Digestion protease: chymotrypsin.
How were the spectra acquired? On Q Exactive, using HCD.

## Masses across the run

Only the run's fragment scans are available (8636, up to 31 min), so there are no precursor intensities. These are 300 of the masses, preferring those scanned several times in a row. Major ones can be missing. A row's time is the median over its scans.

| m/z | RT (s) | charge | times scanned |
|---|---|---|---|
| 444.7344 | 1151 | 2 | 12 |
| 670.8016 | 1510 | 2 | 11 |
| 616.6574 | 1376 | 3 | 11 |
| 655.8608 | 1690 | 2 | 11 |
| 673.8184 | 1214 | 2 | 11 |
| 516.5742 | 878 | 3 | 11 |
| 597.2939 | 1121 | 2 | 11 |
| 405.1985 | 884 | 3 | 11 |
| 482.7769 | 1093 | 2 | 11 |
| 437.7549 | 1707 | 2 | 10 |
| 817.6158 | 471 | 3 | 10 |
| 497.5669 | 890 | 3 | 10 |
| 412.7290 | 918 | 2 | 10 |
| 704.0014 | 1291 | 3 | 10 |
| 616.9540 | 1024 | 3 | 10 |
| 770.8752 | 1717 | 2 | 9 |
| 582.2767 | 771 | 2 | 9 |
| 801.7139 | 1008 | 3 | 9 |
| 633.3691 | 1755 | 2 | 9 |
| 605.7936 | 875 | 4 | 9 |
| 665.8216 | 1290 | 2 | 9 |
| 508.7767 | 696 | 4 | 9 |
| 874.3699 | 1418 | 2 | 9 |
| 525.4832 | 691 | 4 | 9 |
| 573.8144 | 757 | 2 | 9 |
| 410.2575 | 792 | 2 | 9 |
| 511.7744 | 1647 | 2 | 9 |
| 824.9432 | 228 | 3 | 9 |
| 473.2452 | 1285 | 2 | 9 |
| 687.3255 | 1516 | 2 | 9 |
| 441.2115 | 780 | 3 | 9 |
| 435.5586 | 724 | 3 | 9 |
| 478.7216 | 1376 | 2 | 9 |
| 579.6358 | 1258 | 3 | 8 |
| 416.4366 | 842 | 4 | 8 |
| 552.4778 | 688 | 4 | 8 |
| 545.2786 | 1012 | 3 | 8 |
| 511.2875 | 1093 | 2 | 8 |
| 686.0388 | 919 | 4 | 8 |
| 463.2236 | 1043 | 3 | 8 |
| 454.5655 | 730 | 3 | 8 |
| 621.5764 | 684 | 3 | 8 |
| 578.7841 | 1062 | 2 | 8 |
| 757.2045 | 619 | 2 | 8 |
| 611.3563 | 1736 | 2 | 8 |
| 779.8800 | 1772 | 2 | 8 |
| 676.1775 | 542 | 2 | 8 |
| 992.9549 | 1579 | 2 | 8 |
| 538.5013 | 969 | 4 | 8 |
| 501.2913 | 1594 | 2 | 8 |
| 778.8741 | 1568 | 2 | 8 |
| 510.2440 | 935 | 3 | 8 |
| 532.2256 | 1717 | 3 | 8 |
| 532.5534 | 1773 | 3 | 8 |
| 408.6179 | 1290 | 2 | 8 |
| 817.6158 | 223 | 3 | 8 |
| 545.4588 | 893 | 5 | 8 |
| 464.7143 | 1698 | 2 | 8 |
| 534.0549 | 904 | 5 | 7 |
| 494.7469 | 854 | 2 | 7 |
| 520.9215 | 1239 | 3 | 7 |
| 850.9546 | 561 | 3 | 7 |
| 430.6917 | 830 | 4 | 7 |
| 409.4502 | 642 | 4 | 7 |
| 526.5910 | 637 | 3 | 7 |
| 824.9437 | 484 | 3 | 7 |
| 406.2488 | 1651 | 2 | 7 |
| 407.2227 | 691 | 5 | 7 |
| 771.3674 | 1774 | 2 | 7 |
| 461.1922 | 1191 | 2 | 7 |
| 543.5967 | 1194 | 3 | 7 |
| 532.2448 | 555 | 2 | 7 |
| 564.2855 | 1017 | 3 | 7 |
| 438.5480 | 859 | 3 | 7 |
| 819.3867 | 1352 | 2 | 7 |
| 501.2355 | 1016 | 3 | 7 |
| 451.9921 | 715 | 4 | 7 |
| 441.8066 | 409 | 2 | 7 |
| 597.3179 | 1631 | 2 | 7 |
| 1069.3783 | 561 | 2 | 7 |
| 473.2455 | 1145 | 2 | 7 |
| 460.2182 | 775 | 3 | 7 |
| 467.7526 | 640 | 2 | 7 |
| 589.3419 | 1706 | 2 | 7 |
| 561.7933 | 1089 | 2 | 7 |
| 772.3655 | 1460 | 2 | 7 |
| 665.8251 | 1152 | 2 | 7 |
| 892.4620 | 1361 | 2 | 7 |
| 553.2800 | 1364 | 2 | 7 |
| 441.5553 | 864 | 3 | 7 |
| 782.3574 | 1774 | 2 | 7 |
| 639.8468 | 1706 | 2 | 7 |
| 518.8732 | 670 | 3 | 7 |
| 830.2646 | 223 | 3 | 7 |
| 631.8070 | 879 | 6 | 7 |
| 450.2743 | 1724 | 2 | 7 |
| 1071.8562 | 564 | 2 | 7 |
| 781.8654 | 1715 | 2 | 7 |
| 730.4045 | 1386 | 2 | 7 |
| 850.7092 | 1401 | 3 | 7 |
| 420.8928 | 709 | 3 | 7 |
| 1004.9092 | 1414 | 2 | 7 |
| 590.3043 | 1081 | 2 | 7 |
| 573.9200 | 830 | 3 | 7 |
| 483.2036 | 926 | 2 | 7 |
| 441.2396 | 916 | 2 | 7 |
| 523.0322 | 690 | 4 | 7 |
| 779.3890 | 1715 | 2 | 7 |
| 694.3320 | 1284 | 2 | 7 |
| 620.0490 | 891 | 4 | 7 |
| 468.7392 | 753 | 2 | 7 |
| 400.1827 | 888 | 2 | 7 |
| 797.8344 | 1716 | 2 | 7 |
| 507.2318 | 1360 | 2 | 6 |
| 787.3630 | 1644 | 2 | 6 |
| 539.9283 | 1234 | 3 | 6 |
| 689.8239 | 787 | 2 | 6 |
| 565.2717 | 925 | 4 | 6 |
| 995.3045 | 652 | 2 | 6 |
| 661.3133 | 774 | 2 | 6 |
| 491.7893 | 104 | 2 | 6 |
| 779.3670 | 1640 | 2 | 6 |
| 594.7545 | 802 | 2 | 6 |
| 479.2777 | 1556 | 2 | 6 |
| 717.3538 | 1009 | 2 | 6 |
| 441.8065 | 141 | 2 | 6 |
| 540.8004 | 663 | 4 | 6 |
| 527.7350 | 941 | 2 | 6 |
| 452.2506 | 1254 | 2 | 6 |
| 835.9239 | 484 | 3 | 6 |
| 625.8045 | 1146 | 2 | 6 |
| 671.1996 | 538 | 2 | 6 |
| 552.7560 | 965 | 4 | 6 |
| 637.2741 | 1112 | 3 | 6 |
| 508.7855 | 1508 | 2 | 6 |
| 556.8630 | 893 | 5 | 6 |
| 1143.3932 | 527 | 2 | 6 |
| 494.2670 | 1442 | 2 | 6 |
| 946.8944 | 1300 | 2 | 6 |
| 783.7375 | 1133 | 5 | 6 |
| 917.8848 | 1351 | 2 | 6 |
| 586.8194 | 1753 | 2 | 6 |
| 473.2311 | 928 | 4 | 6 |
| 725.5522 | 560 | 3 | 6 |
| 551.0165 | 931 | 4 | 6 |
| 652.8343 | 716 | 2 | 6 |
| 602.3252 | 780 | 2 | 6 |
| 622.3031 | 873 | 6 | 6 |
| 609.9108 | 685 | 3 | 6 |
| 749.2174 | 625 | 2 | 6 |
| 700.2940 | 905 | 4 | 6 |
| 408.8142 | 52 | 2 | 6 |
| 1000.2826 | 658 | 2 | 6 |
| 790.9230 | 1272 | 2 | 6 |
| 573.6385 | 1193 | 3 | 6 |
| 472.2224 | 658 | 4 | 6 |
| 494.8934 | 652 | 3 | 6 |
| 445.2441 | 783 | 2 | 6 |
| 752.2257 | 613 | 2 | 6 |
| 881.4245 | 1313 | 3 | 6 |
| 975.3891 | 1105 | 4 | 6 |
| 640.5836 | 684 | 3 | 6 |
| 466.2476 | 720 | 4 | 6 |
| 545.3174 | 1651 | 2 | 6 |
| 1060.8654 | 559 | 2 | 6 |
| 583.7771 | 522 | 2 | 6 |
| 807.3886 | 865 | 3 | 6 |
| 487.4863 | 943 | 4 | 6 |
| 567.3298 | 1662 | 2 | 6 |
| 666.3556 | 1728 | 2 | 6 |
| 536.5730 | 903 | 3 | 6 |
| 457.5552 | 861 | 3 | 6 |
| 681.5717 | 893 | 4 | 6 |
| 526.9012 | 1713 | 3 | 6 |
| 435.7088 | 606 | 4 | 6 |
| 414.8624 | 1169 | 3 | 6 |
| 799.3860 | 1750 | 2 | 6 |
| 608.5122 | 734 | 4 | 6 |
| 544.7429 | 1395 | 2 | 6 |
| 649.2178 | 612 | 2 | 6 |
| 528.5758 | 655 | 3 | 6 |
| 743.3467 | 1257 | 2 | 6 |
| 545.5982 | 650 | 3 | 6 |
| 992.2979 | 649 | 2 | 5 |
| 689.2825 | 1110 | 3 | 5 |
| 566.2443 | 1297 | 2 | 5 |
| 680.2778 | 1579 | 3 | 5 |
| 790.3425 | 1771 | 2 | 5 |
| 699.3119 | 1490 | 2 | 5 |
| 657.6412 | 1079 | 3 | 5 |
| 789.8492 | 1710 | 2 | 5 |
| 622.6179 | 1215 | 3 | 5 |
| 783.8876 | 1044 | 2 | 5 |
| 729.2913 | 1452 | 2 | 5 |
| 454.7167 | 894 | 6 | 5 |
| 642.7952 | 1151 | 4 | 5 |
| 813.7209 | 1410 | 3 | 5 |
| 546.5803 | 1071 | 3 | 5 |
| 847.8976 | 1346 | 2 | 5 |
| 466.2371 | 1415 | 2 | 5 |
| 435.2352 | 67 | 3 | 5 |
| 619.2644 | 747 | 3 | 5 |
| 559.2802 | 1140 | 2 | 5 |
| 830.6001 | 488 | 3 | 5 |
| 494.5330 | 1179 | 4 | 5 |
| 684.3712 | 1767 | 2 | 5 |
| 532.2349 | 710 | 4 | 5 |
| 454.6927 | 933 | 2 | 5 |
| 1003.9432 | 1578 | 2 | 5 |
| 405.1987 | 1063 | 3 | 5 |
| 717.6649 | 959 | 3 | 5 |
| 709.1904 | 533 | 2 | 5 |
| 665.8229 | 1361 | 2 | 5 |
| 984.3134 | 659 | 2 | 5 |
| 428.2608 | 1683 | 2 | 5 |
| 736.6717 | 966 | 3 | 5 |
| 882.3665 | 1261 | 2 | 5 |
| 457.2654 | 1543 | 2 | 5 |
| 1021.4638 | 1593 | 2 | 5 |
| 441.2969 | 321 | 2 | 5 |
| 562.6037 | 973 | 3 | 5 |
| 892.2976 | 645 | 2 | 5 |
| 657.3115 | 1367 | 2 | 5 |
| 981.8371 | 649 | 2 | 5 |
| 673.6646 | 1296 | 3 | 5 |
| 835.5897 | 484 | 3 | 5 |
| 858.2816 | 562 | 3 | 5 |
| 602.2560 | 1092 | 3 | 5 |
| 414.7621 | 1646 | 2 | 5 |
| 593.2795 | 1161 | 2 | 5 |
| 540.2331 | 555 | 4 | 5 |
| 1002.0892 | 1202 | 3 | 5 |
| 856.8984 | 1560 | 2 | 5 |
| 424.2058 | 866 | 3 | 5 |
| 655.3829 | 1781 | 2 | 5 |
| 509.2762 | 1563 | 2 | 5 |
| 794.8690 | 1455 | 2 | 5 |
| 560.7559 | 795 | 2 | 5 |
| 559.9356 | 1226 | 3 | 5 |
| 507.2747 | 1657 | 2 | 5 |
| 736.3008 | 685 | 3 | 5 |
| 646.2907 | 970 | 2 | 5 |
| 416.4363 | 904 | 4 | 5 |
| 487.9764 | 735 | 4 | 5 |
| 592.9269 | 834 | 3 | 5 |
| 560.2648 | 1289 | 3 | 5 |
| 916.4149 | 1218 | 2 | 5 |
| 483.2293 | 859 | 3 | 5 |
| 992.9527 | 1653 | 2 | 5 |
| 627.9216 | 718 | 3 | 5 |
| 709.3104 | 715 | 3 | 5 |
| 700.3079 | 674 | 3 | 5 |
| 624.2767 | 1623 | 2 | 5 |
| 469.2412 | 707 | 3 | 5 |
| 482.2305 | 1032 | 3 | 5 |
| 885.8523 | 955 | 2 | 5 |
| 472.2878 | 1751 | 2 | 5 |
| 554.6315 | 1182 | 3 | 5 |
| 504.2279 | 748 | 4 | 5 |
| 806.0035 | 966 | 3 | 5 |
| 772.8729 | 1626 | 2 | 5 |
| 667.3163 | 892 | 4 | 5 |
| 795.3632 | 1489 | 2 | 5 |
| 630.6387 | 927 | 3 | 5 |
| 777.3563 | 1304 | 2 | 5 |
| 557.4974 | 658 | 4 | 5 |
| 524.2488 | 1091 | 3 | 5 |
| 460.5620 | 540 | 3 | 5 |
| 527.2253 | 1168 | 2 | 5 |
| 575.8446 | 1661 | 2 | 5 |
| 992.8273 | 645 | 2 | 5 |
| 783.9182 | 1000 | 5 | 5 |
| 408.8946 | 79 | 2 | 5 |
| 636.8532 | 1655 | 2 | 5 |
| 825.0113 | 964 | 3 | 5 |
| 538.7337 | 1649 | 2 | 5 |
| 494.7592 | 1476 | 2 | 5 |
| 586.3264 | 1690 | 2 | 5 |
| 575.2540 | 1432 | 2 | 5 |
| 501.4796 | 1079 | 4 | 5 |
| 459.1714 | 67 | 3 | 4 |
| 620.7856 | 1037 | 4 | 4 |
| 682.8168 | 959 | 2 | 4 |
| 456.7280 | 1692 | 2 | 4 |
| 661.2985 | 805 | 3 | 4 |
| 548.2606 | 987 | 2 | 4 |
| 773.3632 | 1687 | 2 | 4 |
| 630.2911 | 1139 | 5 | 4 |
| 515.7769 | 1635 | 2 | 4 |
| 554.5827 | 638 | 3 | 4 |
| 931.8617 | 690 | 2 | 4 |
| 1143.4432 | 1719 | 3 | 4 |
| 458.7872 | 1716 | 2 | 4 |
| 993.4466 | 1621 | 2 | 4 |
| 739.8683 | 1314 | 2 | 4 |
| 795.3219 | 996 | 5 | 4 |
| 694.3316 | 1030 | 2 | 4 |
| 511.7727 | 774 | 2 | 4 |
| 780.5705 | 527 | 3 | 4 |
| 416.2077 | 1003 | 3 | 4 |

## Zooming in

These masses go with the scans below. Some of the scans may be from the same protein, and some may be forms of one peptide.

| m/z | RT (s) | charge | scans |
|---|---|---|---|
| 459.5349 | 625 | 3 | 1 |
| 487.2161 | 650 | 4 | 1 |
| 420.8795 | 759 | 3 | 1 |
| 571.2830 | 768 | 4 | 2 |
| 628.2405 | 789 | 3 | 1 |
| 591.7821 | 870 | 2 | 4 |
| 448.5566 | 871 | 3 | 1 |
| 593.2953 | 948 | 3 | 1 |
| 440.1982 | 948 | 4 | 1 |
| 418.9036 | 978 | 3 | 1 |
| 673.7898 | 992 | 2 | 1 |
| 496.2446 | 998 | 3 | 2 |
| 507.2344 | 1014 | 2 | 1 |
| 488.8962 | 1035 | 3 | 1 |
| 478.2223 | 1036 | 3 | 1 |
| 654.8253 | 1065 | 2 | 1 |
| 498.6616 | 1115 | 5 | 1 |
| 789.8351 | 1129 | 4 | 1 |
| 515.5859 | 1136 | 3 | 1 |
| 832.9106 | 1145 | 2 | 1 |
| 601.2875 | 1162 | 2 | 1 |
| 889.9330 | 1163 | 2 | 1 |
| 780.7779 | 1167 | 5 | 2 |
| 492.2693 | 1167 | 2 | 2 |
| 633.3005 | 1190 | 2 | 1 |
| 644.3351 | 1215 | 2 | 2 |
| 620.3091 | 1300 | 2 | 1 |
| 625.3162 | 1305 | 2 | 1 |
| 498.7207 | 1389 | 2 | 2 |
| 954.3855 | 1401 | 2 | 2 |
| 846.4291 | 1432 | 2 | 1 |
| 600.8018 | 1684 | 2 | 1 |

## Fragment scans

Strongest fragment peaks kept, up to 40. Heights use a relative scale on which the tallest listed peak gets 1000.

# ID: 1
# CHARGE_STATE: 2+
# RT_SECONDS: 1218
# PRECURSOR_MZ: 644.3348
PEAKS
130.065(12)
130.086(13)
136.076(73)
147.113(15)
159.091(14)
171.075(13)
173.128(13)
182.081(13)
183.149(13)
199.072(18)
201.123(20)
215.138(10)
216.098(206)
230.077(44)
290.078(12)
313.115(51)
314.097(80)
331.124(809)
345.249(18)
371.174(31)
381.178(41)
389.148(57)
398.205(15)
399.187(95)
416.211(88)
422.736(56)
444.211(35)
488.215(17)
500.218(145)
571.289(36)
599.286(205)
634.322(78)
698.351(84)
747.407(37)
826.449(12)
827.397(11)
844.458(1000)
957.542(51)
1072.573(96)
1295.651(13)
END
Possible sequences:
1) TNDIPIC[Carbamidomethyl]EVVK [99%]
Explained peaks:
* 130.086 = y1-NH3
* 147.113 = y1
* 199.072 = b2-NH3
* 216.098 = b2
* 230.077 = int ND
* 290.078 = int C[Carbamidomethyl]E
* 313.115 = b3-H2O
* 314.097 = b3-NH3
* 331.124 = b3
* 345.249 = y3
* 371.174 = int PIC[Carbamidomethyl]
* 389.148 = int C[Carbamidomethyl]EV
* 416.211 = a4
* 422.736 = y7++
* 444.211 = b4
* 488.215 = int C[Carbamidomethyl]EVV
* 500.218 = int PIC[Carbamidomethyl]E
* 599.286 = int PIC[Carbamidomethyl]EV
* 634.322 = y5
* 698.351 = int PIC[Carbamidomethyl]EVV
* 747.407 = y6
* 826.449 = y7-H2O
* 844.458 = y7
* 957.542 = y8
* 1072.573 = y9

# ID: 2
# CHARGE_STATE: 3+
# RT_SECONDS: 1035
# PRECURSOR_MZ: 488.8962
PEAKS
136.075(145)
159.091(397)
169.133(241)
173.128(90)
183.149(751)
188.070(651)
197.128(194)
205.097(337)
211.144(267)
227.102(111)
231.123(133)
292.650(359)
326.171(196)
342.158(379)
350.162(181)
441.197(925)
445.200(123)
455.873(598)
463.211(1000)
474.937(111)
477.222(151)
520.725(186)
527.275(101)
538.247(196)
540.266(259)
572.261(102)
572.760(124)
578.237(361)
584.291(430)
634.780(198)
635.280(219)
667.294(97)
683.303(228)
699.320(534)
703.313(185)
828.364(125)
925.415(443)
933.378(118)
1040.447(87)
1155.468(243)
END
Possible sequences:
1) VPIDDPEDGGKHW [99%]
Explained peaks:
* 159.091 = Imm-W
* 169.133 = a2
* 183.149 = int PI-CO
* 197.128 = b2
* 205.097 = y1
* 211.144 = int PI
* 227.102 = int PE
* 292.650 = y5++
* 326.171 = int PID
* 342.158 = y2
* 350.162 = y6++
* 441.197 = int PIDD
* 455.873 = y12+++
* 463.211 = y8++
* 520.725 = y9++
* 527.275 = y4
* 538.247 = int PIDDP
* 540.266 = b5
* 578.237 = y10++
* 584.291 = y5
* 634.780 = y11++
* 635.280 = y11++ isotope
* 667.294 = int PIDDPE
* 683.303 = y12++
* 699.320 = y6
* 828.364 = y7
* 925.415 = y8
* 1040.447 = y9
* 1155.468 = y10

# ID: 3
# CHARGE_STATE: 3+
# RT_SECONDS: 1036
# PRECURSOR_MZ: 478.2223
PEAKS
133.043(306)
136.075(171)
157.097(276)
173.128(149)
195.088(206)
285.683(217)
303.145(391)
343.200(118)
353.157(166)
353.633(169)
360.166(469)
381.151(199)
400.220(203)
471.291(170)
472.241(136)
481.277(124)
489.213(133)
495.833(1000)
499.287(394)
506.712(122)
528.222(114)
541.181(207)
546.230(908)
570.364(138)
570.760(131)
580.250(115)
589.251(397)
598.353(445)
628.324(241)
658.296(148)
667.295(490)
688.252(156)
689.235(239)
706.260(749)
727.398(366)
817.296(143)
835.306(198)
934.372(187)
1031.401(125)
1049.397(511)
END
Possible sequences:
1) VGVKDVEC[Carbamidomethyl]GEGHF [99%]
Explained peaks:
* 133.043 = Imm-C(cam)
* 157.097 = b2
* 195.088 = int GH
* 303.145 = y2
* 353.633 = y6++
* 360.166 = y3
* 381.151 = int GEGH
* 400.220 = int GVKD
* 471.291 = a5
* 472.241 = int KDVE
* 481.277 = b5-H2O
* 489.213 = y4
* 499.287 = b5
* 528.222 = y5-H2O
* 546.230 = y5
* 570.364 = a6
* 580.250 = y10-H2O++
* 589.251 = y10++
* 598.353 = b6
* 658.296 = y12-H2O++
* 667.295 = y12++
* 688.252 = y6-H2O
* 706.260 = y6
* 727.398 = b7
* 817.296 = y7-H2O
* 835.306 = y7
* 934.372 = y8
* 1049.397 = y9

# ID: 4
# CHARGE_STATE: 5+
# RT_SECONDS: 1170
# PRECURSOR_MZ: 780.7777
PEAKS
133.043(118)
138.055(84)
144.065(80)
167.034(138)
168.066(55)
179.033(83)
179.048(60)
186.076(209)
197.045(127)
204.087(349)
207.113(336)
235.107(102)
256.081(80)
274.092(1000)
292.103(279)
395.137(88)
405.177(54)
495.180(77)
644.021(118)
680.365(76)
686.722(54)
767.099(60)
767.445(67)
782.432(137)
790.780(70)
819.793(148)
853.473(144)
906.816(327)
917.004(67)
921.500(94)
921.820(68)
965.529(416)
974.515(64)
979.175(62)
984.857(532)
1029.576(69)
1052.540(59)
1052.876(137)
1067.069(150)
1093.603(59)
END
Possible sequences:
1) SFC[Carbamidomethyl]TSAIQKPPTAPPERQPQVDRTKL plus O-linked sugar of composition HexNAc1Hex1NeuAc2 (+947.323 Da), site not determined [90%]
Explained peaks:
* 133.043 = Imm-C(cam)
* 138.055 = oxonium HexNAc fragment
* 144.065 = oxonium HexNAc fragment
* 168.066 = oxonium HexNAc-2H2O
* 186.076 = oxonium HexNAc-H2O
* 204.087 = oxonium HexNAc
* 207.113 = a2
* 235.107 = b2
* 274.092 = oxonium NeuAc-H2O
* 292.103 = oxonium NeuAc
* 395.137 = b3
* 644.021 = y17+++
* 686.722 = y18+++
* 767.099 = y20+++
* 782.432 = y13++
* 790.780 = y21+++
* 819.793 = y22+++
* 853.473 = y23+++
* 906.816 = y24+++
* 917.004 = y16++
* 965.529 = y17++
* 984.857 = Y0+++
* 1029.576 = y18++
* 1052.540 = Y1+++
* 1052.876 = Y1+++ isotope
* 1093.603 = y19++

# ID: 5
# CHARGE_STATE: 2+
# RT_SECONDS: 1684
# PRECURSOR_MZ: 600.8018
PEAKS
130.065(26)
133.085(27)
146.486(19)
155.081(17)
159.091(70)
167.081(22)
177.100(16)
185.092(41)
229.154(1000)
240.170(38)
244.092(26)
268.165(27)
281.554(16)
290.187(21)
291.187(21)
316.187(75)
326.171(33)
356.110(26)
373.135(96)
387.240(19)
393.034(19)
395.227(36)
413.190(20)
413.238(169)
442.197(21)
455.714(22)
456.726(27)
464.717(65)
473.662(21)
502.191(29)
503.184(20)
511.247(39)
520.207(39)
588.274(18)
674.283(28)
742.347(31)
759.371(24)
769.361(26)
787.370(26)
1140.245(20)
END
Possible sequences:
1) QDEFPGIPSPL isolated at M+1 [99%]
Explained peaks:
* 155.081 = int PG
* 167.081 = int PS-H2O
* 185.092 = int PS
* 229.154 = y2
* 244.092 = b2
* 268.165 = int PGI
* 316.187 = y3
* 356.110 = b3-NH3
* 373.135 = b3
* 395.227 = y4-H2O
* 413.238 = y4
* 502.191 = b4-H2O
* 503.184 = b4-NH3
* 520.207 = b4
* 674.283 = b6
* 759.371 = a7
* 769.361 = b7-H2O
* 787.370 = b7

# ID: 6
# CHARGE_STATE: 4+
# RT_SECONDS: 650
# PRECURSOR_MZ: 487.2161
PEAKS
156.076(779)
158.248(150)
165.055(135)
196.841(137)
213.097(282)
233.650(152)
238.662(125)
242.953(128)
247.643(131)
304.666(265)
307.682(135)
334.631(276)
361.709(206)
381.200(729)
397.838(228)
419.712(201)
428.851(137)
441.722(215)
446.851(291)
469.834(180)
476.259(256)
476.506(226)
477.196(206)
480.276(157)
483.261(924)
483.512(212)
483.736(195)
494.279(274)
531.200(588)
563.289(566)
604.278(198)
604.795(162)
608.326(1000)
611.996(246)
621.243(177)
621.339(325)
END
Possible sequences:
1) SRHLGGPC[Carbamidomethyl]QVDAHC[Carbamidomethyl]SAGH [99%]
Explained peaks:
* 156.076 = y1
* 213.097 = y2
* 247.643 = b4++
* 304.666 = b6++
* 334.631 = y6++
* 381.200 = b3
* 446.851 = y12+++
* 477.196 = y9++
* 494.279 = b4
* 531.200 = y5
* 604.278 = b11++
* 608.326 = b6
* 621.243 = y11++

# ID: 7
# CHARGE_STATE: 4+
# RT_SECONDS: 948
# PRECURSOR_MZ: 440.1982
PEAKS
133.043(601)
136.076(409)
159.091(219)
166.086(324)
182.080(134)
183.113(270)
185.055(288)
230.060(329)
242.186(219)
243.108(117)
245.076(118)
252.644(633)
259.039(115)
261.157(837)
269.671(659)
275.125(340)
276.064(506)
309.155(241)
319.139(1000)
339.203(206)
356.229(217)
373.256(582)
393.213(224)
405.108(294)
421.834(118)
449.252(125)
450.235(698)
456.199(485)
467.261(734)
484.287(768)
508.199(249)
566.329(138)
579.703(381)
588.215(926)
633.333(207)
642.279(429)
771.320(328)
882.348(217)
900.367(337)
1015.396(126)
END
Possible sequences:
1) KLNQVC[Carbamidomethyl]DEEWHHY [99%]
Explained peaks:
* 133.043 = Imm-C(cam)
* 136.076 = Imm-Y
* 159.091 = Imm-W
* 182.080 = y1
* 242.186 = b2
* 243.108 = int NQ
* 245.076 = int DE
* 275.125 = int HH
* 276.064 = int C[Carbamidomethyl]D
* 319.139 = y2
* 339.203 = b3-NH3
* 356.229 = b3
* 405.108 = int C[Carbamidomethyl]DE
* 456.199 = y3
* 467.261 = b4-NH3
* 484.287 = b4
* 508.199 = y7++
* 566.329 = b5-NH3
* 588.215 = y8++
* 642.279 = y4
* 771.320 = y5
* 882.348 = y6-H2O
* 900.367 = y6
* 1015.396 = y7

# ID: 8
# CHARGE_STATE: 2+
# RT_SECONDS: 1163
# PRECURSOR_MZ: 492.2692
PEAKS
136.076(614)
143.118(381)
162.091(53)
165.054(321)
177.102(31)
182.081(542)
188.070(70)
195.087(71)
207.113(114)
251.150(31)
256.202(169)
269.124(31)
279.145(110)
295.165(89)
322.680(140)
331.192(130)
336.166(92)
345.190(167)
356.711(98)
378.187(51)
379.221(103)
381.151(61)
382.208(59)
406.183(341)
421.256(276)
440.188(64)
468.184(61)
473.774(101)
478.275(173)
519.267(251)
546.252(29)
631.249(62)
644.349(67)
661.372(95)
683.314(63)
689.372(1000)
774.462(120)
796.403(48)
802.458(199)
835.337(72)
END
Possible sequences:
1) [Carbamidomethyl]-LIHGPNLY [65%]
2) LIH[Carbamidomethyl]GPNLY [5%]
The peaks do not settle the modification site.
Explained peaks, assuming the first:
* 136.076 = Imm-Y
* 143.118 = a1
* 182.081 = y1
* 195.087 = int HG
* 251.150 = int IH
* 256.202 = a2
* 269.124 = int GPN
* 295.165 = y2
* 345.190 = b6++
* 382.208 = int GPNL
* 406.183 = int HGPN
* 421.256 = b3
* 478.275 = b4
* 546.252 = y5-NH3
* 683.314 = y6-NH3
* 689.372 = b6
* 774.462 = a7
* 796.403 = y7-NH3
* 802.458 = b7

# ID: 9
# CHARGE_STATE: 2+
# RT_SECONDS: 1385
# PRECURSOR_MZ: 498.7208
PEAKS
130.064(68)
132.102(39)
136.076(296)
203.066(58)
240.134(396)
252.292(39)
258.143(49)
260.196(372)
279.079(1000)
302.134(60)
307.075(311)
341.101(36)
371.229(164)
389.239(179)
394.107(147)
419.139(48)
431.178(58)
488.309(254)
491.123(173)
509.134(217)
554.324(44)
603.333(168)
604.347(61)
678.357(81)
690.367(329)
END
Possible sequences:
1) C[Pyro-carbamidomethyl]YSDVEKL [75%]
Explained peaks:
* 132.102 = y1
* 136.076 = Imm-Y
* 203.066 = int SD
* 240.134 = int EK-H2O
* 258.143 = int EK
* 260.196 = y2
* 279.079 = a2
* 302.134 = int SDV
* 307.075 = b2
* 371.229 = y3-H2O
* 389.239 = y3
* 394.107 = b3
* 431.178 = int SDVE
* 488.309 = y4
* 491.123 = b4-H2O
* 509.134 = b4
* 603.333 = y5
* 690.367 = y6

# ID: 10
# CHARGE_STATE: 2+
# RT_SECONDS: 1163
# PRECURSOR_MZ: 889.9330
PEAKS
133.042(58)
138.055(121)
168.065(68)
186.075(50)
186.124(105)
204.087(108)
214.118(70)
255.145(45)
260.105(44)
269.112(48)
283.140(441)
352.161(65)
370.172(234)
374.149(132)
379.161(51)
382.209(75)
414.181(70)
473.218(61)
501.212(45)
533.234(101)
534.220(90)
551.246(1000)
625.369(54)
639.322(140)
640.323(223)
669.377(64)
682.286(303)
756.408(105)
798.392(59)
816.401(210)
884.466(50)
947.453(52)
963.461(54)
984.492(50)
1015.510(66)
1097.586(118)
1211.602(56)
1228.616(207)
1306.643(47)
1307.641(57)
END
Possible sequences:
1) NVC[Carbamidomethyl]VSKQPAIMPGQSY [99%]
From: Heterogeneous nuclear ribonucleoprotein L (Hnrnpl, Q8R081)
Explained peaks:
* 133.042 = Imm-C(cam)
* 186.124 = a2
* 214.118 = b2
* 260.105 = int VC[Carbamidomethyl]
* 269.112 = y2
* 283.140 = int PGQ
* 370.172 = int PGQS
* 374.149 = b3
* 379.161 = y3-H2O
* 414.181 = int MPGQ
* 473.218 = b4
* 533.234 = y5-H2O
* 534.220 = y5-NH3
* 551.246 = y5
* 682.286 = y6
* 798.392 = b7-H2O
* 816.401 = b7
* 963.461 = y9
* 984.492 = b9
* 1097.586 = b10
* 1211.602 = b11-NH3
* 1228.616 = b11
* 1306.643 = y12
* 1307.641 = y12 isotope

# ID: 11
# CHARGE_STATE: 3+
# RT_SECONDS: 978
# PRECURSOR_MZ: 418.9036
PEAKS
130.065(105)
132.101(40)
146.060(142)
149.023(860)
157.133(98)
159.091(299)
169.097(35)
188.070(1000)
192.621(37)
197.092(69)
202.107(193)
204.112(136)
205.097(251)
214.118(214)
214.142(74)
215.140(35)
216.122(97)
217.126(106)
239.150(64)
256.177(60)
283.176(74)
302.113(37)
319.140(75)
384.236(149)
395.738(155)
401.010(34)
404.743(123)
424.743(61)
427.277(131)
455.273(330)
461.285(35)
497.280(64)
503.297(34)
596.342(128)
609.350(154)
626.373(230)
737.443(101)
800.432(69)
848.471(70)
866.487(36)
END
Possible sequences:
1) VRQAPGKALEW [99%]
Explained peaks:
* 159.091 = Imm-W
* 192.621 = b3++
* 205.097 = y1
* 239.150 = b2-NH3
* 256.177 = b2
* 283.176 = int PGK
* 384.236 = b3
* 395.738 = b8-H2O++
* 404.743 = b8++
* 427.277 = a4
* 455.273 = b4
* 461.285 = b9++
* 596.342 = int PGKALE
* 609.350 = b6
* 737.443 = b7
* 800.432 = y7

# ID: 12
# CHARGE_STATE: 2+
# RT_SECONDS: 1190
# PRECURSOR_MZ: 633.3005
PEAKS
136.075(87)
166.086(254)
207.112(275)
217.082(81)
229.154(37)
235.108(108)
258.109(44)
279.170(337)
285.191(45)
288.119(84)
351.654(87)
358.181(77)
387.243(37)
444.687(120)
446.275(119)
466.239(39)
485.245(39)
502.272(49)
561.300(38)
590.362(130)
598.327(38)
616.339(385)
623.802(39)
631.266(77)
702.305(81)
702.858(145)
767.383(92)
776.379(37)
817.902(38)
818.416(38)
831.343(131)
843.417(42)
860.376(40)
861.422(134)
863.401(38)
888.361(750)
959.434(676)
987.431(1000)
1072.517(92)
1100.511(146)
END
Possible sequences:
1) RGEC[Carbamidomethyl]QAEGVLF [99%]
Explained peaks:
* 166.086 = y1
* 258.109 = int AEG
* 279.170 = y2
* 351.654 = b6++
* 444.687 = b8++
* 631.266 = b5
* 702.305 = b6
* 831.343 = b7
* 888.361 = b8
* 959.434 = a9
* 987.431 = b9
* 1072.517 = a10
* 1100.511 = b10

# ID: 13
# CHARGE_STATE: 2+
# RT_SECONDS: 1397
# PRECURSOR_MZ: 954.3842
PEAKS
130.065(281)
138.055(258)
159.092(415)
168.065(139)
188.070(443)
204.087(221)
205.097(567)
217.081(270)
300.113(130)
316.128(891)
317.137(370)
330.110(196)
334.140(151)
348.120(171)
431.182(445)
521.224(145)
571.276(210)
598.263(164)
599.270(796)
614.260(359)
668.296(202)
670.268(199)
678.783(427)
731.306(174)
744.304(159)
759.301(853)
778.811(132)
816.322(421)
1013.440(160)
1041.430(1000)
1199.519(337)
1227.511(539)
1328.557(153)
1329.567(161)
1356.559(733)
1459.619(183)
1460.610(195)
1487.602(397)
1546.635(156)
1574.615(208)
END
Possible sequences:
1) C[Carbamidomethyl]RNPAC[Carbamidomethyl]GPQWEMSEW [99%]
From: ADAMTS-like protein 2 (Adamtsl2, Q7TSK7)
Explained peaks:
* 159.092 = Imm-W
* 205.097 = y1
* 217.081 = int SE
* 300.113 = b2-NH3
* 316.128 = y2-H2O
* 317.137 = b2
* 330.110 = int EMS-H2O
* 334.140 = y2
* 348.120 = int EMS
* 431.182 = b3
* 521.224 = b9++
* 571.276 = a5
* 599.270 = b5
* 614.260 = b10++
* 670.268 = b11-NH3++
* 678.783 = b11++
* 731.306 = a6
* 744.304 = b12++
* 759.301 = b6
* 778.811 = b13-H2O++
* 816.322 = b7
* 1013.440 = a9
* 1041.430 = b9
* 1199.519 = a10
* 1227.511 = b10
* 1328.557 = a11
* 1329.567 = a11 isotope
* 1356.559 = b11
* 1487.602 = b12
* 1546.635 = a13
* 1574.615 = b13

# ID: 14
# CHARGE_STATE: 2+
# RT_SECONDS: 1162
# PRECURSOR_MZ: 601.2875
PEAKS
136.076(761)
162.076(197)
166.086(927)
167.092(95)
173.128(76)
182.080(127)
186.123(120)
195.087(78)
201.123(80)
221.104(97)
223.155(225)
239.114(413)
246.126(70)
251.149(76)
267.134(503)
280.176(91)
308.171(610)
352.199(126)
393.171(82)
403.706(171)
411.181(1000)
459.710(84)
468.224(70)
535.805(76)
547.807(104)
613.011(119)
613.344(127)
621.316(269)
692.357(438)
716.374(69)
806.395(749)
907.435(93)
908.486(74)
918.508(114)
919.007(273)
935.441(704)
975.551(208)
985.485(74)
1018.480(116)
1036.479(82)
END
Possible sequences:
1) C[Carbamidomethyl]LHPLANETF [99%]
Explained peaks:
* 166.086 = y1
* 223.155 = int LH-CO
* 246.126 = a2
* 251.149 = int LH
* 267.134 = y2
* 393.171 = b3-H2O
* 403.706 = b7++
* 411.181 = b3
* 459.710 = b8-NH3++
* 468.224 = b8++
* 621.316 = b5
* 692.357 = b6
* 806.395 = b7
* 935.441 = b8
* 1018.480 = b9-H2O
* 1036.479 = b9

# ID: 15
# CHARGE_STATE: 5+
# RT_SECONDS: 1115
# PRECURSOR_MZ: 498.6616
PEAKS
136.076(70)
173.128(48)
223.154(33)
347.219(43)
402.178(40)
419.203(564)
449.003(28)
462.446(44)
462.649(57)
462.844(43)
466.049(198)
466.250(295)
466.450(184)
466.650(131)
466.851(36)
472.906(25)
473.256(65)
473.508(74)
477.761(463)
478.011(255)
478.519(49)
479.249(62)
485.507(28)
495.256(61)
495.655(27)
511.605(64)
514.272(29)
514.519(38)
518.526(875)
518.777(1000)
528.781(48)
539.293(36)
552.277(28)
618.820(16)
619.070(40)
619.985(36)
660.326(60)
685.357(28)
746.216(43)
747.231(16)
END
Possible sequences:
1) RFDPVRGEVPPRYPRDVRDY [60%]
Explained peaks:
* 136.076 = Imm-Y
* 402.178 = b3-NH3
* 419.203 = b3
* 479.249 = b8++
* 495.256 = p-NH3^5
* 511.605 = y12+++
* 528.781 = b9++
* 552.277 = y4
* 660.326 = y10-NH3++

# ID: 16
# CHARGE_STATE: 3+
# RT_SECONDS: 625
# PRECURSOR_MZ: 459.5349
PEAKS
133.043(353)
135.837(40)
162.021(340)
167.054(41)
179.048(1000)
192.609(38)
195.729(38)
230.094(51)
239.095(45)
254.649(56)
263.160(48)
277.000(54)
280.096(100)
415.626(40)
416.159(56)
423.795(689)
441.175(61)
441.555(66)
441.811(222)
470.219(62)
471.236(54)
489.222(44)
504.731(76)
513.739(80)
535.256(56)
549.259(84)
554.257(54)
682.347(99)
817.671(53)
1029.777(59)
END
Possible sequences:
1) KLSSHEPC[Carbamidomethyl]SATC[Carbamidomethyl] [90%]
From: ADAMTS-like protein 2 (Adamtsl2, Q7TSK7)
Explained peaks:
* 133.043 = Imm-C(cam)
* 179.048 = y1
* 280.096 = y2
* 416.159 = int PC[Carbamidomethyl]SA
* 441.175 = int SSHE
* 470.219 = b8++
* 504.731 = b9-H2O++
* 513.739 = b9++
* 549.259 = b10++
* 682.347 = b6

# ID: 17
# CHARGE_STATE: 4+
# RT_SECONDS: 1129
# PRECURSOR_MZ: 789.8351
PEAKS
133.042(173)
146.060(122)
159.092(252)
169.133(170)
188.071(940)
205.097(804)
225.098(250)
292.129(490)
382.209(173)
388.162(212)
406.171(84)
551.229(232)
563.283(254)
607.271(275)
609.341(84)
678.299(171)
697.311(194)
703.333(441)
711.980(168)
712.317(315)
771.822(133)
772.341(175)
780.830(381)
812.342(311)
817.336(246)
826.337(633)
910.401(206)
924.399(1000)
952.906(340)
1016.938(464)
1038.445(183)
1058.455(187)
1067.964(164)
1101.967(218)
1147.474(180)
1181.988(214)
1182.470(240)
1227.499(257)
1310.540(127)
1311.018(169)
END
Possible sequences:
1) SHPRDIGC[Carbamidomethyl]DQHTSC[Carbamidomethyl]PVGQTC[Carbamidomethyl]C[Carbamidomethyl]PSLGGSW [90%]
Explained peaks:
* 133.042 = Imm-C(cam)
* 159.092 = Imm-W
* 205.097 = y1
* 225.098 = b2
* 292.129 = y2
* 382.209 = int PVGQ
* 388.162 = y4-H2O
* 406.171 = y4
* 551.229 = b14+++
* 678.299 = b18+++
* 703.333 = y7
* 711.980 = b19+++
* 712.317 = b19+++ isotope
* 817.336 = b14-H2O++
* 826.337 = b14++
* 924.399 = b16++
* 952.906 = b17++
* 1016.938 = b18++
* 1038.445 = b9
* 1058.455 = b19-H2O++
* 1147.474 = b20++
* 1227.499 = b21++
* 1310.540 = b23-H2O++
* 1311.018 = b23-NH3++

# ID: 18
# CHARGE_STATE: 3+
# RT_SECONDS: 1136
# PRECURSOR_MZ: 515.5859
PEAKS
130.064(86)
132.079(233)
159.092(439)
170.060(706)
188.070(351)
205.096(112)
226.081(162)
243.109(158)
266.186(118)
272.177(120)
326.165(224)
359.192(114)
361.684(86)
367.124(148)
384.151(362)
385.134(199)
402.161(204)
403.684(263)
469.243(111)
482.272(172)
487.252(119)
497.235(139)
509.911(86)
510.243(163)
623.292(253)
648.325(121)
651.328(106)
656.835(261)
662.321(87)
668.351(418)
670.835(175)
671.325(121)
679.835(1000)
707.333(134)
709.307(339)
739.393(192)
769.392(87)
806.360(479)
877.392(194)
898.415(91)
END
Possible sequences:
1) WIRPDAPSRC[Carbamidomethyl]TW [99%]
Explained peaks:
* 159.092 = Imm-W
* 205.096 = y1
* 272.177 = a2
* 326.165 = b5-NH3++
* 361.684 = b6-NH3++
* 403.684 = y6++
* 482.272 = int IRPD
* 509.911 = p-NH3+++
* 623.292 = y10++
* 651.328 = b5-NH3
* 662.321 = b11-NH3++
* 668.351 = b5
* 670.835 = b11++
* 671.325 = y11-NH3++
* 679.835 = y11++
* 709.307 = y5
* 739.393 = b6
* 806.360 = y6
* 877.392 = y7

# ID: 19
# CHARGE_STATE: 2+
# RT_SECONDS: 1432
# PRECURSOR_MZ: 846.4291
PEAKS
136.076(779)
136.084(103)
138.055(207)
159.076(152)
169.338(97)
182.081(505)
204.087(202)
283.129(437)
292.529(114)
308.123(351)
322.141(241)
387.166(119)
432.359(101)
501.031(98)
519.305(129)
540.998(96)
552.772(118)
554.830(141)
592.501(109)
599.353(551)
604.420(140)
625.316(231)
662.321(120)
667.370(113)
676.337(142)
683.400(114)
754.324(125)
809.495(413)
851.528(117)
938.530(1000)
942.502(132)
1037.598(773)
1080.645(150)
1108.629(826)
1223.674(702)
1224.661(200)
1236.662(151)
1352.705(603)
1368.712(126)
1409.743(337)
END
Possible sequences:
1) SLRIEPLEVADEGTY [99%]
Explained peaks:
* 136.076 = Imm-Y
* 159.076 = int GT
* 182.081 = y1
* 283.129 = y2
* 322.141 = y3-H2O
* 519.305 = b9++
* 554.830 = b10++
* 599.353 = b5
* 625.316 = int PLEVAD
* 754.324 = y7
* 809.495 = b7
* 938.530 = b8
* 1037.598 = b9
* 1080.645 = a10
* 1108.629 = b10
* 1223.674 = b11
* 1352.705 = b12
* 1409.743 = b13

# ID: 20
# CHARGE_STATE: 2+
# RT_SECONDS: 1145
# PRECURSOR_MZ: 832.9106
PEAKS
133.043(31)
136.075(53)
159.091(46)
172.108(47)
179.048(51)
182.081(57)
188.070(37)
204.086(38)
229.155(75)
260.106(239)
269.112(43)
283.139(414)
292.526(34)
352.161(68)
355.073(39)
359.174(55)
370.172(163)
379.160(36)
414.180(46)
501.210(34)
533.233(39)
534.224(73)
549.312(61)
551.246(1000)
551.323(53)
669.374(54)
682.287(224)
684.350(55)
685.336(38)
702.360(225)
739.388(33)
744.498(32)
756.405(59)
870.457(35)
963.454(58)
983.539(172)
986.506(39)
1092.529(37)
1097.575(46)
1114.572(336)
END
Relative to scan 10, this peptide measures about 114.04 Da lighter. The peaks in common include that scan's y2, y5, y6 and y9. Shifted by that mass: scan 10's b3 to 260.106 (b2 here), b4 to 359.174 (b3 here), b7 to 702.360 (b6 here), b9 to 870.457 (b8 here), b10 to 983.539 (b9 here).
Possible sequences:
1) VC[Carbamidomethyl]VSKQPAIMPGQSY [99%]
From: Heterogeneous nuclear ribonucleoprotein L (Hnrnpl, Q8R081)
Explained peaks:
* 133.043 = Imm-C(cam)
* 136.075 = Imm-Y
* 182.081 = y1
* 260.106 = b2
* 269.112 = y2
* 283.139 = int PGQ
* 359.174 = b3
* 370.172 = int PGQS
* 379.160 = y3-H2O
* 414.180 = int MPGQ
* 533.233 = y5-H2O
* 534.224 = y5-NH3
* 551.246 = y5
* 682.287 = y6
* 684.350 = b6-H2O
* 685.336 = b6-NH3
* 702.360 = b6
* 870.457 = b8
* 963.454 = y9
* 983.539 = b9
* 1114.572 = b10

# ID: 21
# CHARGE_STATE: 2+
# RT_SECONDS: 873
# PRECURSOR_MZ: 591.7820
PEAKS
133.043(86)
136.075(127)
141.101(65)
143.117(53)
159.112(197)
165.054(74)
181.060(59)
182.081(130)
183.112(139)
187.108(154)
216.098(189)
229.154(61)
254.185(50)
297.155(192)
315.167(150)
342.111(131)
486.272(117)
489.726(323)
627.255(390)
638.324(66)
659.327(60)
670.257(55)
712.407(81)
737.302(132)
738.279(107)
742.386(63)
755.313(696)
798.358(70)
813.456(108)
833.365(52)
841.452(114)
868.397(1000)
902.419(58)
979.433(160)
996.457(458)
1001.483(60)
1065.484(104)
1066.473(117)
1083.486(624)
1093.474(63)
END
Possible sequences:
1) VSQLQREC[Carbamidomethyl]Y [99%]
Explained peaks:
* 133.043 = Imm-C(cam)
* 136.075 = Imm-Y
* 159.112 = a2
* 182.081 = y1
* 187.108 = b2
* 216.098 = int SQ
* 297.155 = b3-H2O
* 315.167 = b3
* 342.111 = y2
* 489.726 = y7-H2O++
* 627.255 = y4
* 712.407 = b6
* 737.302 = y5-H2O
* 755.313 = y5
* 813.456 = a7
* 841.452 = b7
* 868.397 = y6
* 979.433 = y7-NH3
* 996.457 = y7
* 1001.483 = b8
* 1065.484 = y8-H2O
* 1083.486 = y8

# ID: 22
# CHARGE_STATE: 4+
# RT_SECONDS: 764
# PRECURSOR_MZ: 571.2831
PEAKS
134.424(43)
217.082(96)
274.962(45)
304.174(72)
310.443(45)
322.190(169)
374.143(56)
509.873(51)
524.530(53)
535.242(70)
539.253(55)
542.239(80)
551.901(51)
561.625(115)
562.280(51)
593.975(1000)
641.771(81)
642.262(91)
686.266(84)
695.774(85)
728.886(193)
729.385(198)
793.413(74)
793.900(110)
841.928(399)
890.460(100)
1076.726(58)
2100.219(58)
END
Possible sequences:
1) TDATNPPEGPQDRSSQQKGRL [90%]
Explained peaks:
* 217.082 = b2
* 561.625 = y15+++
* 593.975 = y16+++
* 728.886 = y13++
* 729.385 = y13++ isotope
* 793.413 = y14++
* 841.928 = y15++
* 890.460 = y16++

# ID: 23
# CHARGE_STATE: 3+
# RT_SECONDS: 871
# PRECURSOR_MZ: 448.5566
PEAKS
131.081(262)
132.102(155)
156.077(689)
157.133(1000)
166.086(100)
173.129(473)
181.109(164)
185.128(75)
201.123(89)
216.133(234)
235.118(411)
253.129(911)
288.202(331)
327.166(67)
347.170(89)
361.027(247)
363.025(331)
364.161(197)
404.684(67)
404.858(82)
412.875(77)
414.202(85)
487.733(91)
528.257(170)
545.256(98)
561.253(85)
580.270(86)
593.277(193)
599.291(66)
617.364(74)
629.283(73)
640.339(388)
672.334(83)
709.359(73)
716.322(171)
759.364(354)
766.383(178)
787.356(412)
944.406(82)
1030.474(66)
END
Possible sequences:
1) AISKETDAFQPH [99%]
Explained peaks:
* 156.077 = y1
* 157.133 = a2
* 185.128 = b2
* 235.118 = y2-H2O
* 253.129 = y2
* 347.170 = int AFQ
* 364.161 = y3-NH3
* 528.257 = y4
* 580.270 = y10++
* 599.291 = y5
* 672.334 = p++
* 944.406 = y8

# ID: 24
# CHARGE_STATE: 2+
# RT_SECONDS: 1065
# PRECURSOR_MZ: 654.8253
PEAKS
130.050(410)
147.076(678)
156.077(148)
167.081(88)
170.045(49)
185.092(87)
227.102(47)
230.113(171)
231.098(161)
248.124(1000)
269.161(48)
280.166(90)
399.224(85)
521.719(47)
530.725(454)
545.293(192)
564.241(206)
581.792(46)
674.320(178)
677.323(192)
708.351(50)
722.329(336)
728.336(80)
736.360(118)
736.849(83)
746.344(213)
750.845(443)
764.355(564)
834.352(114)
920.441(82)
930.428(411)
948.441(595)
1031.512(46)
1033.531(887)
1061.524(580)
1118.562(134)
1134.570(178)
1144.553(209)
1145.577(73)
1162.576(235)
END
Possible sequences:
1) YREDLSPSITQ [99%]
Explained peaks:
* 130.050 = y1-NH3
* 147.076 = y1
* 167.081 = int SP-H2O
* 185.092 = int SP
* 230.113 = y2-H2O
* 231.098 = y2-NH3
* 248.124 = y2
* 399.224 = int PSIT
* 545.293 = y5
* 564.241 = b4
* 581.792 = b10++
* 677.323 = b5
* 736.360 = a6
* 746.344 = b6-H2O
* 764.355 = b6
* 920.441 = a8
* 930.428 = b8-H2O
* 948.441 = b8
* 1033.531 = a9
* 1061.524 = b9
* 1144.553 = b10-H2O
* 1145.577 = y10
* 1162.576 = b10

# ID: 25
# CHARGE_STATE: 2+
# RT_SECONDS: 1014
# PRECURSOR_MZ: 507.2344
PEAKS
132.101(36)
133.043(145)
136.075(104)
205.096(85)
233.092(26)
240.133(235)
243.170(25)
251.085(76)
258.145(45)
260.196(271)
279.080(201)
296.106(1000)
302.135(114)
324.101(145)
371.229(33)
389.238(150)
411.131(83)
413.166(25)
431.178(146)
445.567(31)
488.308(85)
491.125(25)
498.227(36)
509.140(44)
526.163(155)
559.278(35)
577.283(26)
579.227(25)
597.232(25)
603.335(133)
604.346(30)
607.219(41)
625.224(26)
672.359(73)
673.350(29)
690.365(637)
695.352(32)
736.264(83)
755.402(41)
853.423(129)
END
Possible sequences:
1) C[Carbamidomethyl]YSDVEKL [99%]
Explained peaks:
* 132.101 = y1
* 133.043 = a1
* 136.075 = Imm-Y
* 240.133 = int EK-H2O
* 243.170 = y2-NH3
* 258.145 = int EK
* 260.196 = y2
* 296.106 = a2
* 302.135 = int SDV
* 324.101 = b2
* 371.229 = y3-H2O
* 389.238 = y3
* 411.131 = b3
* 431.178 = int SDVE
* 488.308 = y4
* 498.227 = p-H2O++
* 526.163 = b4
* 597.232 = a5
* 603.335 = y5
* 607.219 = b5-H2O
* 625.224 = b5
* 672.359 = y6-H2O
* 673.350 = y6-NH3
* 690.365 = y6
* 736.264 = b6-H2O
* 853.423 = y7

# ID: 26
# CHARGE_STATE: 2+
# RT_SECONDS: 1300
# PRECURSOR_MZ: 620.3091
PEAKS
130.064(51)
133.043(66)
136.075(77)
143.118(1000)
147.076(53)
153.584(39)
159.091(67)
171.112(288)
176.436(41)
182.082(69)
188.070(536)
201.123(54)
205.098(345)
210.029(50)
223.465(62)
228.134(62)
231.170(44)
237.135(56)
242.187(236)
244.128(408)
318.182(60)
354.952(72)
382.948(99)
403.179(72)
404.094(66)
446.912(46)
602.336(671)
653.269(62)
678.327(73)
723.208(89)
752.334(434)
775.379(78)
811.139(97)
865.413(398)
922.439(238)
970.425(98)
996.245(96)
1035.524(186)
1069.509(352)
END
Possible sequences:
1) GIGGDGTQHVLW [90%]
Explained peaks:
* 143.118 = a2
* 159.091 = Imm-W
* 171.112 = b2
* 205.098 = y1
* 228.134 = b3
* 318.182 = y2
* 922.439 = b10
* 1035.524 = b11
* 1069.509 = y10

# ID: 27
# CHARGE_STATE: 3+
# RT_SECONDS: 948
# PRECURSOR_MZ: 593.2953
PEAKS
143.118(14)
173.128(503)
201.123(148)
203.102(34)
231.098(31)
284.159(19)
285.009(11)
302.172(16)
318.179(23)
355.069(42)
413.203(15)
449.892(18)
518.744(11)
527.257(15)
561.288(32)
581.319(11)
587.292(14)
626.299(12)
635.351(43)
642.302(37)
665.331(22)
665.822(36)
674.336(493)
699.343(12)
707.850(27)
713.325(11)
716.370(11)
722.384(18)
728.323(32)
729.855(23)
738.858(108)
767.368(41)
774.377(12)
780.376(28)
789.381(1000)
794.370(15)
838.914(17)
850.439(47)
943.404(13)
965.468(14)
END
Possible sequences:
1) TVTEPERDGASPSRIY [99%]
Explained peaks:
* 173.128 = a2
* 201.123 = b2
* 203.102 = int TE-CO
* 231.098 = int TE
* 284.159 = b3-H2O
* 302.172 = b3
* 318.179 = y5++
* 413.203 = b4-H2O
* 561.288 = y10++
* 587.292 = p-H2O+++
* 635.351 = y5
* 665.331 = y12-H2O++
* 665.822 = y12-NH3++
* 674.336 = y12++
* 722.384 = y6
* 729.855 = y13-H2O++
* 738.858 = y13++
* 780.376 = y14-H2O++
* 789.381 = y14++
* 838.914 = y15++
* 850.439 = y8
* 965.468 = y9

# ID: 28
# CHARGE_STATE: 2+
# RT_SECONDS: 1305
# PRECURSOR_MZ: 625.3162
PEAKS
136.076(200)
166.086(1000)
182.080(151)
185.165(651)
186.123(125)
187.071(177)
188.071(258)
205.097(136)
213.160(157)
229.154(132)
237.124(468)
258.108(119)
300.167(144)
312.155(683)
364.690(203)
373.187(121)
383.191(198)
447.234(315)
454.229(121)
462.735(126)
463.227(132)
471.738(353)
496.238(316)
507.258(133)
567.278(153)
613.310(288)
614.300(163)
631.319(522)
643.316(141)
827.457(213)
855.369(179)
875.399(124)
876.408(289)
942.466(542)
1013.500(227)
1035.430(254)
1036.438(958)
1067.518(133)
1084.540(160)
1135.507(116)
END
Possible sequences:
1) [Carbamidomethyl]-KNFPSPVDAAF [50%]
2) K[Carbamidomethyl]NFPSPVDAAF [40%]
The peaks do not settle the modification site.
Explained peaks, assuming the first:
* 166.086 = y1
* 186.123 = b1
* 187.071 = int DA
* 237.124 = y2
* 258.108 = int DAA
* 300.167 = b2
* 312.155 = int PVD
* 364.690 = b6++
* 383.191 = int PVDA
* 447.234 = b3
* 454.229 = int PVDAA
* 462.735 = b8-H2O++
* 463.227 = b8-NH3++
* 471.738 = b8++
* 496.238 = int PSPVD
* 507.258 = b9++
* 567.278 = int PSPVDA
* 613.310 = b5-H2O
* 614.300 = b5-NH3
* 631.319 = b5
* 942.466 = b8
* 1013.500 = b9
* 1067.518 = b10-NH3
* 1084.540 = b10

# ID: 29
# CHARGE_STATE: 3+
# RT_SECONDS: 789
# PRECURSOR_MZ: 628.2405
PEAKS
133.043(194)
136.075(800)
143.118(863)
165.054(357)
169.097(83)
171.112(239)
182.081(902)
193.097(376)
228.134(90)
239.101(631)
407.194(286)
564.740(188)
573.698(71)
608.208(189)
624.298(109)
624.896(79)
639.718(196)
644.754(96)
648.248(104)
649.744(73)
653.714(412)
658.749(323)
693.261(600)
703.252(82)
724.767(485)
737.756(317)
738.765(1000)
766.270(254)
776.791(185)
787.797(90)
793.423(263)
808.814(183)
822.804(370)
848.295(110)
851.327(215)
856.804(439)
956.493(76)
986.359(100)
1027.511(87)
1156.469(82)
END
Possible sequences:
1) AVC[Carbamidomethyl]C[Carbamidomethyl]EDRQHC[Carbamidomethyl]C[Carbamidomethyl]PAGY [99%]
Explained peaks:
* 133.043 = Imm-C(cam)
* 136.075 = Imm-Y
* 143.118 = a2
* 169.097 = int PA
* 171.112 = b2
* 182.081 = y1
* 239.101 = y2
* 407.194 = y4
* 649.744 = b10-H2O++
* 658.749 = b10++
* 738.765 = b11++
* 776.791 = y12++
* 822.804 = b13++
* 848.295 = y13-NH3++
* 851.327 = b14++
* 856.804 = y13++
* 1156.469 = b9

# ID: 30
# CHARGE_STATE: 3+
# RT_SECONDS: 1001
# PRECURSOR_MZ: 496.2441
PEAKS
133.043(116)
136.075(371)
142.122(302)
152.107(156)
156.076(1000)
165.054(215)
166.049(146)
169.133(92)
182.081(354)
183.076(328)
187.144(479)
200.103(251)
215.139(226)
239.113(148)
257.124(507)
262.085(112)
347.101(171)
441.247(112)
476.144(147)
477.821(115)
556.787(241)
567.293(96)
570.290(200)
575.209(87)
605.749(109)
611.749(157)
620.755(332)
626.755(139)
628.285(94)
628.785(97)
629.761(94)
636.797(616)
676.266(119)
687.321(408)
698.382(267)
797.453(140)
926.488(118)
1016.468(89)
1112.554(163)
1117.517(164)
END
Possible sequences:
1) LTC[Carbamidomethyl]GEEVKEAITH [99%]
Explained peaks:
* 133.043 = Imm-C(cam)
* 156.076 = y1
* 187.144 = a2
* 215.139 = b2
* 239.113 = y2-H2O
* 257.124 = y2
* 262.085 = int TC[Carbamidomethyl]
* 347.101 = int C[Carbamidomethyl]GE
* 441.247 = y4
* 476.144 = int C[Carbamidomethyl]GEE
* 556.787 = y10++
* 570.290 = y5
* 628.285 = y11-NH3++
* 628.785 = y11-NH3++ isotope
* 636.797 = y11++
* 687.321 = y12++
* 698.382 = y6
* 797.453 = y7
* 926.488 = y8
* 1112.554 = y10
* 1117.517 = b10

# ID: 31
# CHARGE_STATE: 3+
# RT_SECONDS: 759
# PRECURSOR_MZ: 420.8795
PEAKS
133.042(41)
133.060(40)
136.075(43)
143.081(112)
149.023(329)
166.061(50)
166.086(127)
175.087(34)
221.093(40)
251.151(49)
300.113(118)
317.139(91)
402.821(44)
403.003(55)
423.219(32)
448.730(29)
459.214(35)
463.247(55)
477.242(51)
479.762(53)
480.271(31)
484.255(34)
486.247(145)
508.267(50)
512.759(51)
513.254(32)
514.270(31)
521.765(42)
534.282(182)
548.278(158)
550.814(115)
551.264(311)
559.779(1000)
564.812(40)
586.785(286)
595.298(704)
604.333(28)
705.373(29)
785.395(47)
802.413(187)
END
Possible sequences:
1) AAC[Carbamidomethyl]RPGPRTQF [99%]
Explained peaks:
* 133.042 = Imm-C(cam)
* 143.081 = b2
* 166.086 = y1
* 317.139 = int C[Carbamidomethyl]R
* 459.214 = b4
* 479.762 = y8++
* 484.255 = b9++
* 548.278 = b10++
* 551.264 = y9-NH3++
* 559.779 = y9++
* 586.785 = y10-NH3++
* 595.298 = y10++
* 705.373 = y6
* 785.395 = y7-NH3
* 802.413 = y7

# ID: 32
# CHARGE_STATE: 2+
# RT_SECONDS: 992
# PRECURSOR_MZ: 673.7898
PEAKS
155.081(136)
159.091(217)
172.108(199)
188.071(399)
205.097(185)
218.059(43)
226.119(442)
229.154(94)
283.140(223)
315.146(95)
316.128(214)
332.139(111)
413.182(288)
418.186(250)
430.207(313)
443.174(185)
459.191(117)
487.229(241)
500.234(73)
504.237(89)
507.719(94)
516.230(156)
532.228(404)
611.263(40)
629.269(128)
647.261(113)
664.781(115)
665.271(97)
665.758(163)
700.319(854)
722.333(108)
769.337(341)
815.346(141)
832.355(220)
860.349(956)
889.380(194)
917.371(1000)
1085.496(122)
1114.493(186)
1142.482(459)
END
Possible sequences:
1) TC[Carbamidomethyl]RNPAC[Carbamidomethyl]GPQW [99%]
From: ADAMTS-like protein 2 (Adamtsl2, Q7TSK7)
Explained peaks:
* 155.081 = int GP
* 159.091 = Imm-W
* 205.097 = y1
* 218.059 = int C[Carbamidomethyl]G
* 226.119 = int PQ
* 283.140 = int NPA
* 315.146 = b5++
* 316.128 = y2-NH3
* 413.182 = y3-NH3
* 418.186 = b3
* 430.207 = y3
* 443.174 = int NPAC[Carbamidomethyl]
* 459.191 = b8++
* 487.229 = y4
* 504.237 = a4
* 507.719 = b9++
* 532.228 = b4
* 611.263 = int PAC[Carbamidomethyl]GPQ
* 647.261 = y5
* 664.781 = p-H2O++
* 665.271 = p-NH3++
* 700.319 = b6
* 815.346 = y7
* 832.355 = a7
* 860.349 = b7
* 889.380 = a8
* 917.371 = b8
* 1085.496 = y9
* 1114.493 = a10
* 1142.482 = b10

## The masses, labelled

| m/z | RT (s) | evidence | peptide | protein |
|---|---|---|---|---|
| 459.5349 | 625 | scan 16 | KLSSHEPC[Carbamidomethyl]SATC[Carbamidomethyl] | Adamtsl2 |
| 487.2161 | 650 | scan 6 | SRHLGGPC[Carbamidomethyl]QVDAHC[Carbamidomethyl]SAGH | - |
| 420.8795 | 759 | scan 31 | AAC[Carbamidomethyl]RPGPRTQF | - |
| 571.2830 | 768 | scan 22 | TDATNPPEGPQDRSSQQKGRL | - |
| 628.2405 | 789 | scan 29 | AVC[Carbamidomethyl]C[Carbamidomethyl]EDRQHC[Carbamidomethyl]C[Carbamidomethyl]PAGY | - |
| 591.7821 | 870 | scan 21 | VSQLQREC[Carbamidomethyl]Y | - |
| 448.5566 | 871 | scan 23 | AISKETDAFQPH | - |
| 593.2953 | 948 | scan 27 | TVTEPERDGASPSRIY | - |
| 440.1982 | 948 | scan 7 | KLNQVC[Carbamidomethyl]DEEWHHY | - |
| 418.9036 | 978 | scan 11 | VRQAPGKALEW | - |
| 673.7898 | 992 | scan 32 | TC[Carbamidomethyl]RNPAC[Carbamidomethyl]GPQW | Adamtsl2 |
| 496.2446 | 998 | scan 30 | LTC[Carbamidomethyl]GEEVKEAITH | - |
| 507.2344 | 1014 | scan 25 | C[Carbamidomethyl]YSDVEKL | - |
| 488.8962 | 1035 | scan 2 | VPIDDPEDGGKHW | - |
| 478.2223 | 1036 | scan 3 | VGVKDVEC[Carbamidomethyl]GEGHF | - |
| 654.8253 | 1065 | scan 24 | YREDLSPSITQ | - |
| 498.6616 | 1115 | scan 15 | RFDPVRGEVPPRYPRDVRDY (uncertain) | - |
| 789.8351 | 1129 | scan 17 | SHPRDIGC[Carbamidomethyl]DQHTSC[Carbamidomethyl]PVGQTC[Carbamidomethyl]C[Carbamidomethyl]PSLGGSW | - |
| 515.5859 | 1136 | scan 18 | WIRPDAPSRC[Carbamidomethyl]TW | - |
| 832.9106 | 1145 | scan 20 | VC[Carbamidomethyl]VSKQPAIMPGQSY | Hnrnpl |
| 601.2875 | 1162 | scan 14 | C[Carbamidomethyl]LHPLANETF | - |
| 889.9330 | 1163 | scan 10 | NVC[Carbamidomethyl]VSKQPAIMPGQSY | Hnrnpl |
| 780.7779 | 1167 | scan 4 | SFC[Carbamidomethyl]TSAIQKPPTAPPERQPQVDRTKL plus O-linked sugar of composition HexNAc1Hex1NeuAc2 (+947.323 Da), site not determined | - |
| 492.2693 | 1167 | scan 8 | [Carbamidomethyl]-LIHGPNLY (uncertain) | - |
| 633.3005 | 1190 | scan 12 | RGEC[Carbamidomethyl]QAEGVLF | - |
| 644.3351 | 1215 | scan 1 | TNDIPIC[Carbamidomethyl]EVVK | - |
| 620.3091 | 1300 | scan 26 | GIGGDGTQHVLW | - |
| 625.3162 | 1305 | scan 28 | [Carbamidomethyl]-KNFPSPVDAAF (site uncertain) | - |
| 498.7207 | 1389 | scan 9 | C[Pyro-carbamidomethyl]YSDVEKL (uncertain) | - |
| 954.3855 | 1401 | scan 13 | C[Carbamidomethyl]RNPAC[Carbamidomethyl]GPQWEMSEW | Adamtsl2 |
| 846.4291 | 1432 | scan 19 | SLRIEPLEVADEGTY | - |
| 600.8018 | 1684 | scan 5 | QDEFPGIPSPL isolated at M+1 | - |

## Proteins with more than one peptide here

- Scans 10 and 20: 2 peptides of Heterogeneous nuclear ribonucleoprotein L (Hnrnpl, Q8R081). These scans cover residues 447-462 of its 586 residues.
- Scans 13, 16 and 32: 3 peptides of ADAMTS-like protein 2 (Adamtsl2, Q7TSK7). These scans cover residues 575-586 and 685-700 of its 957 residues.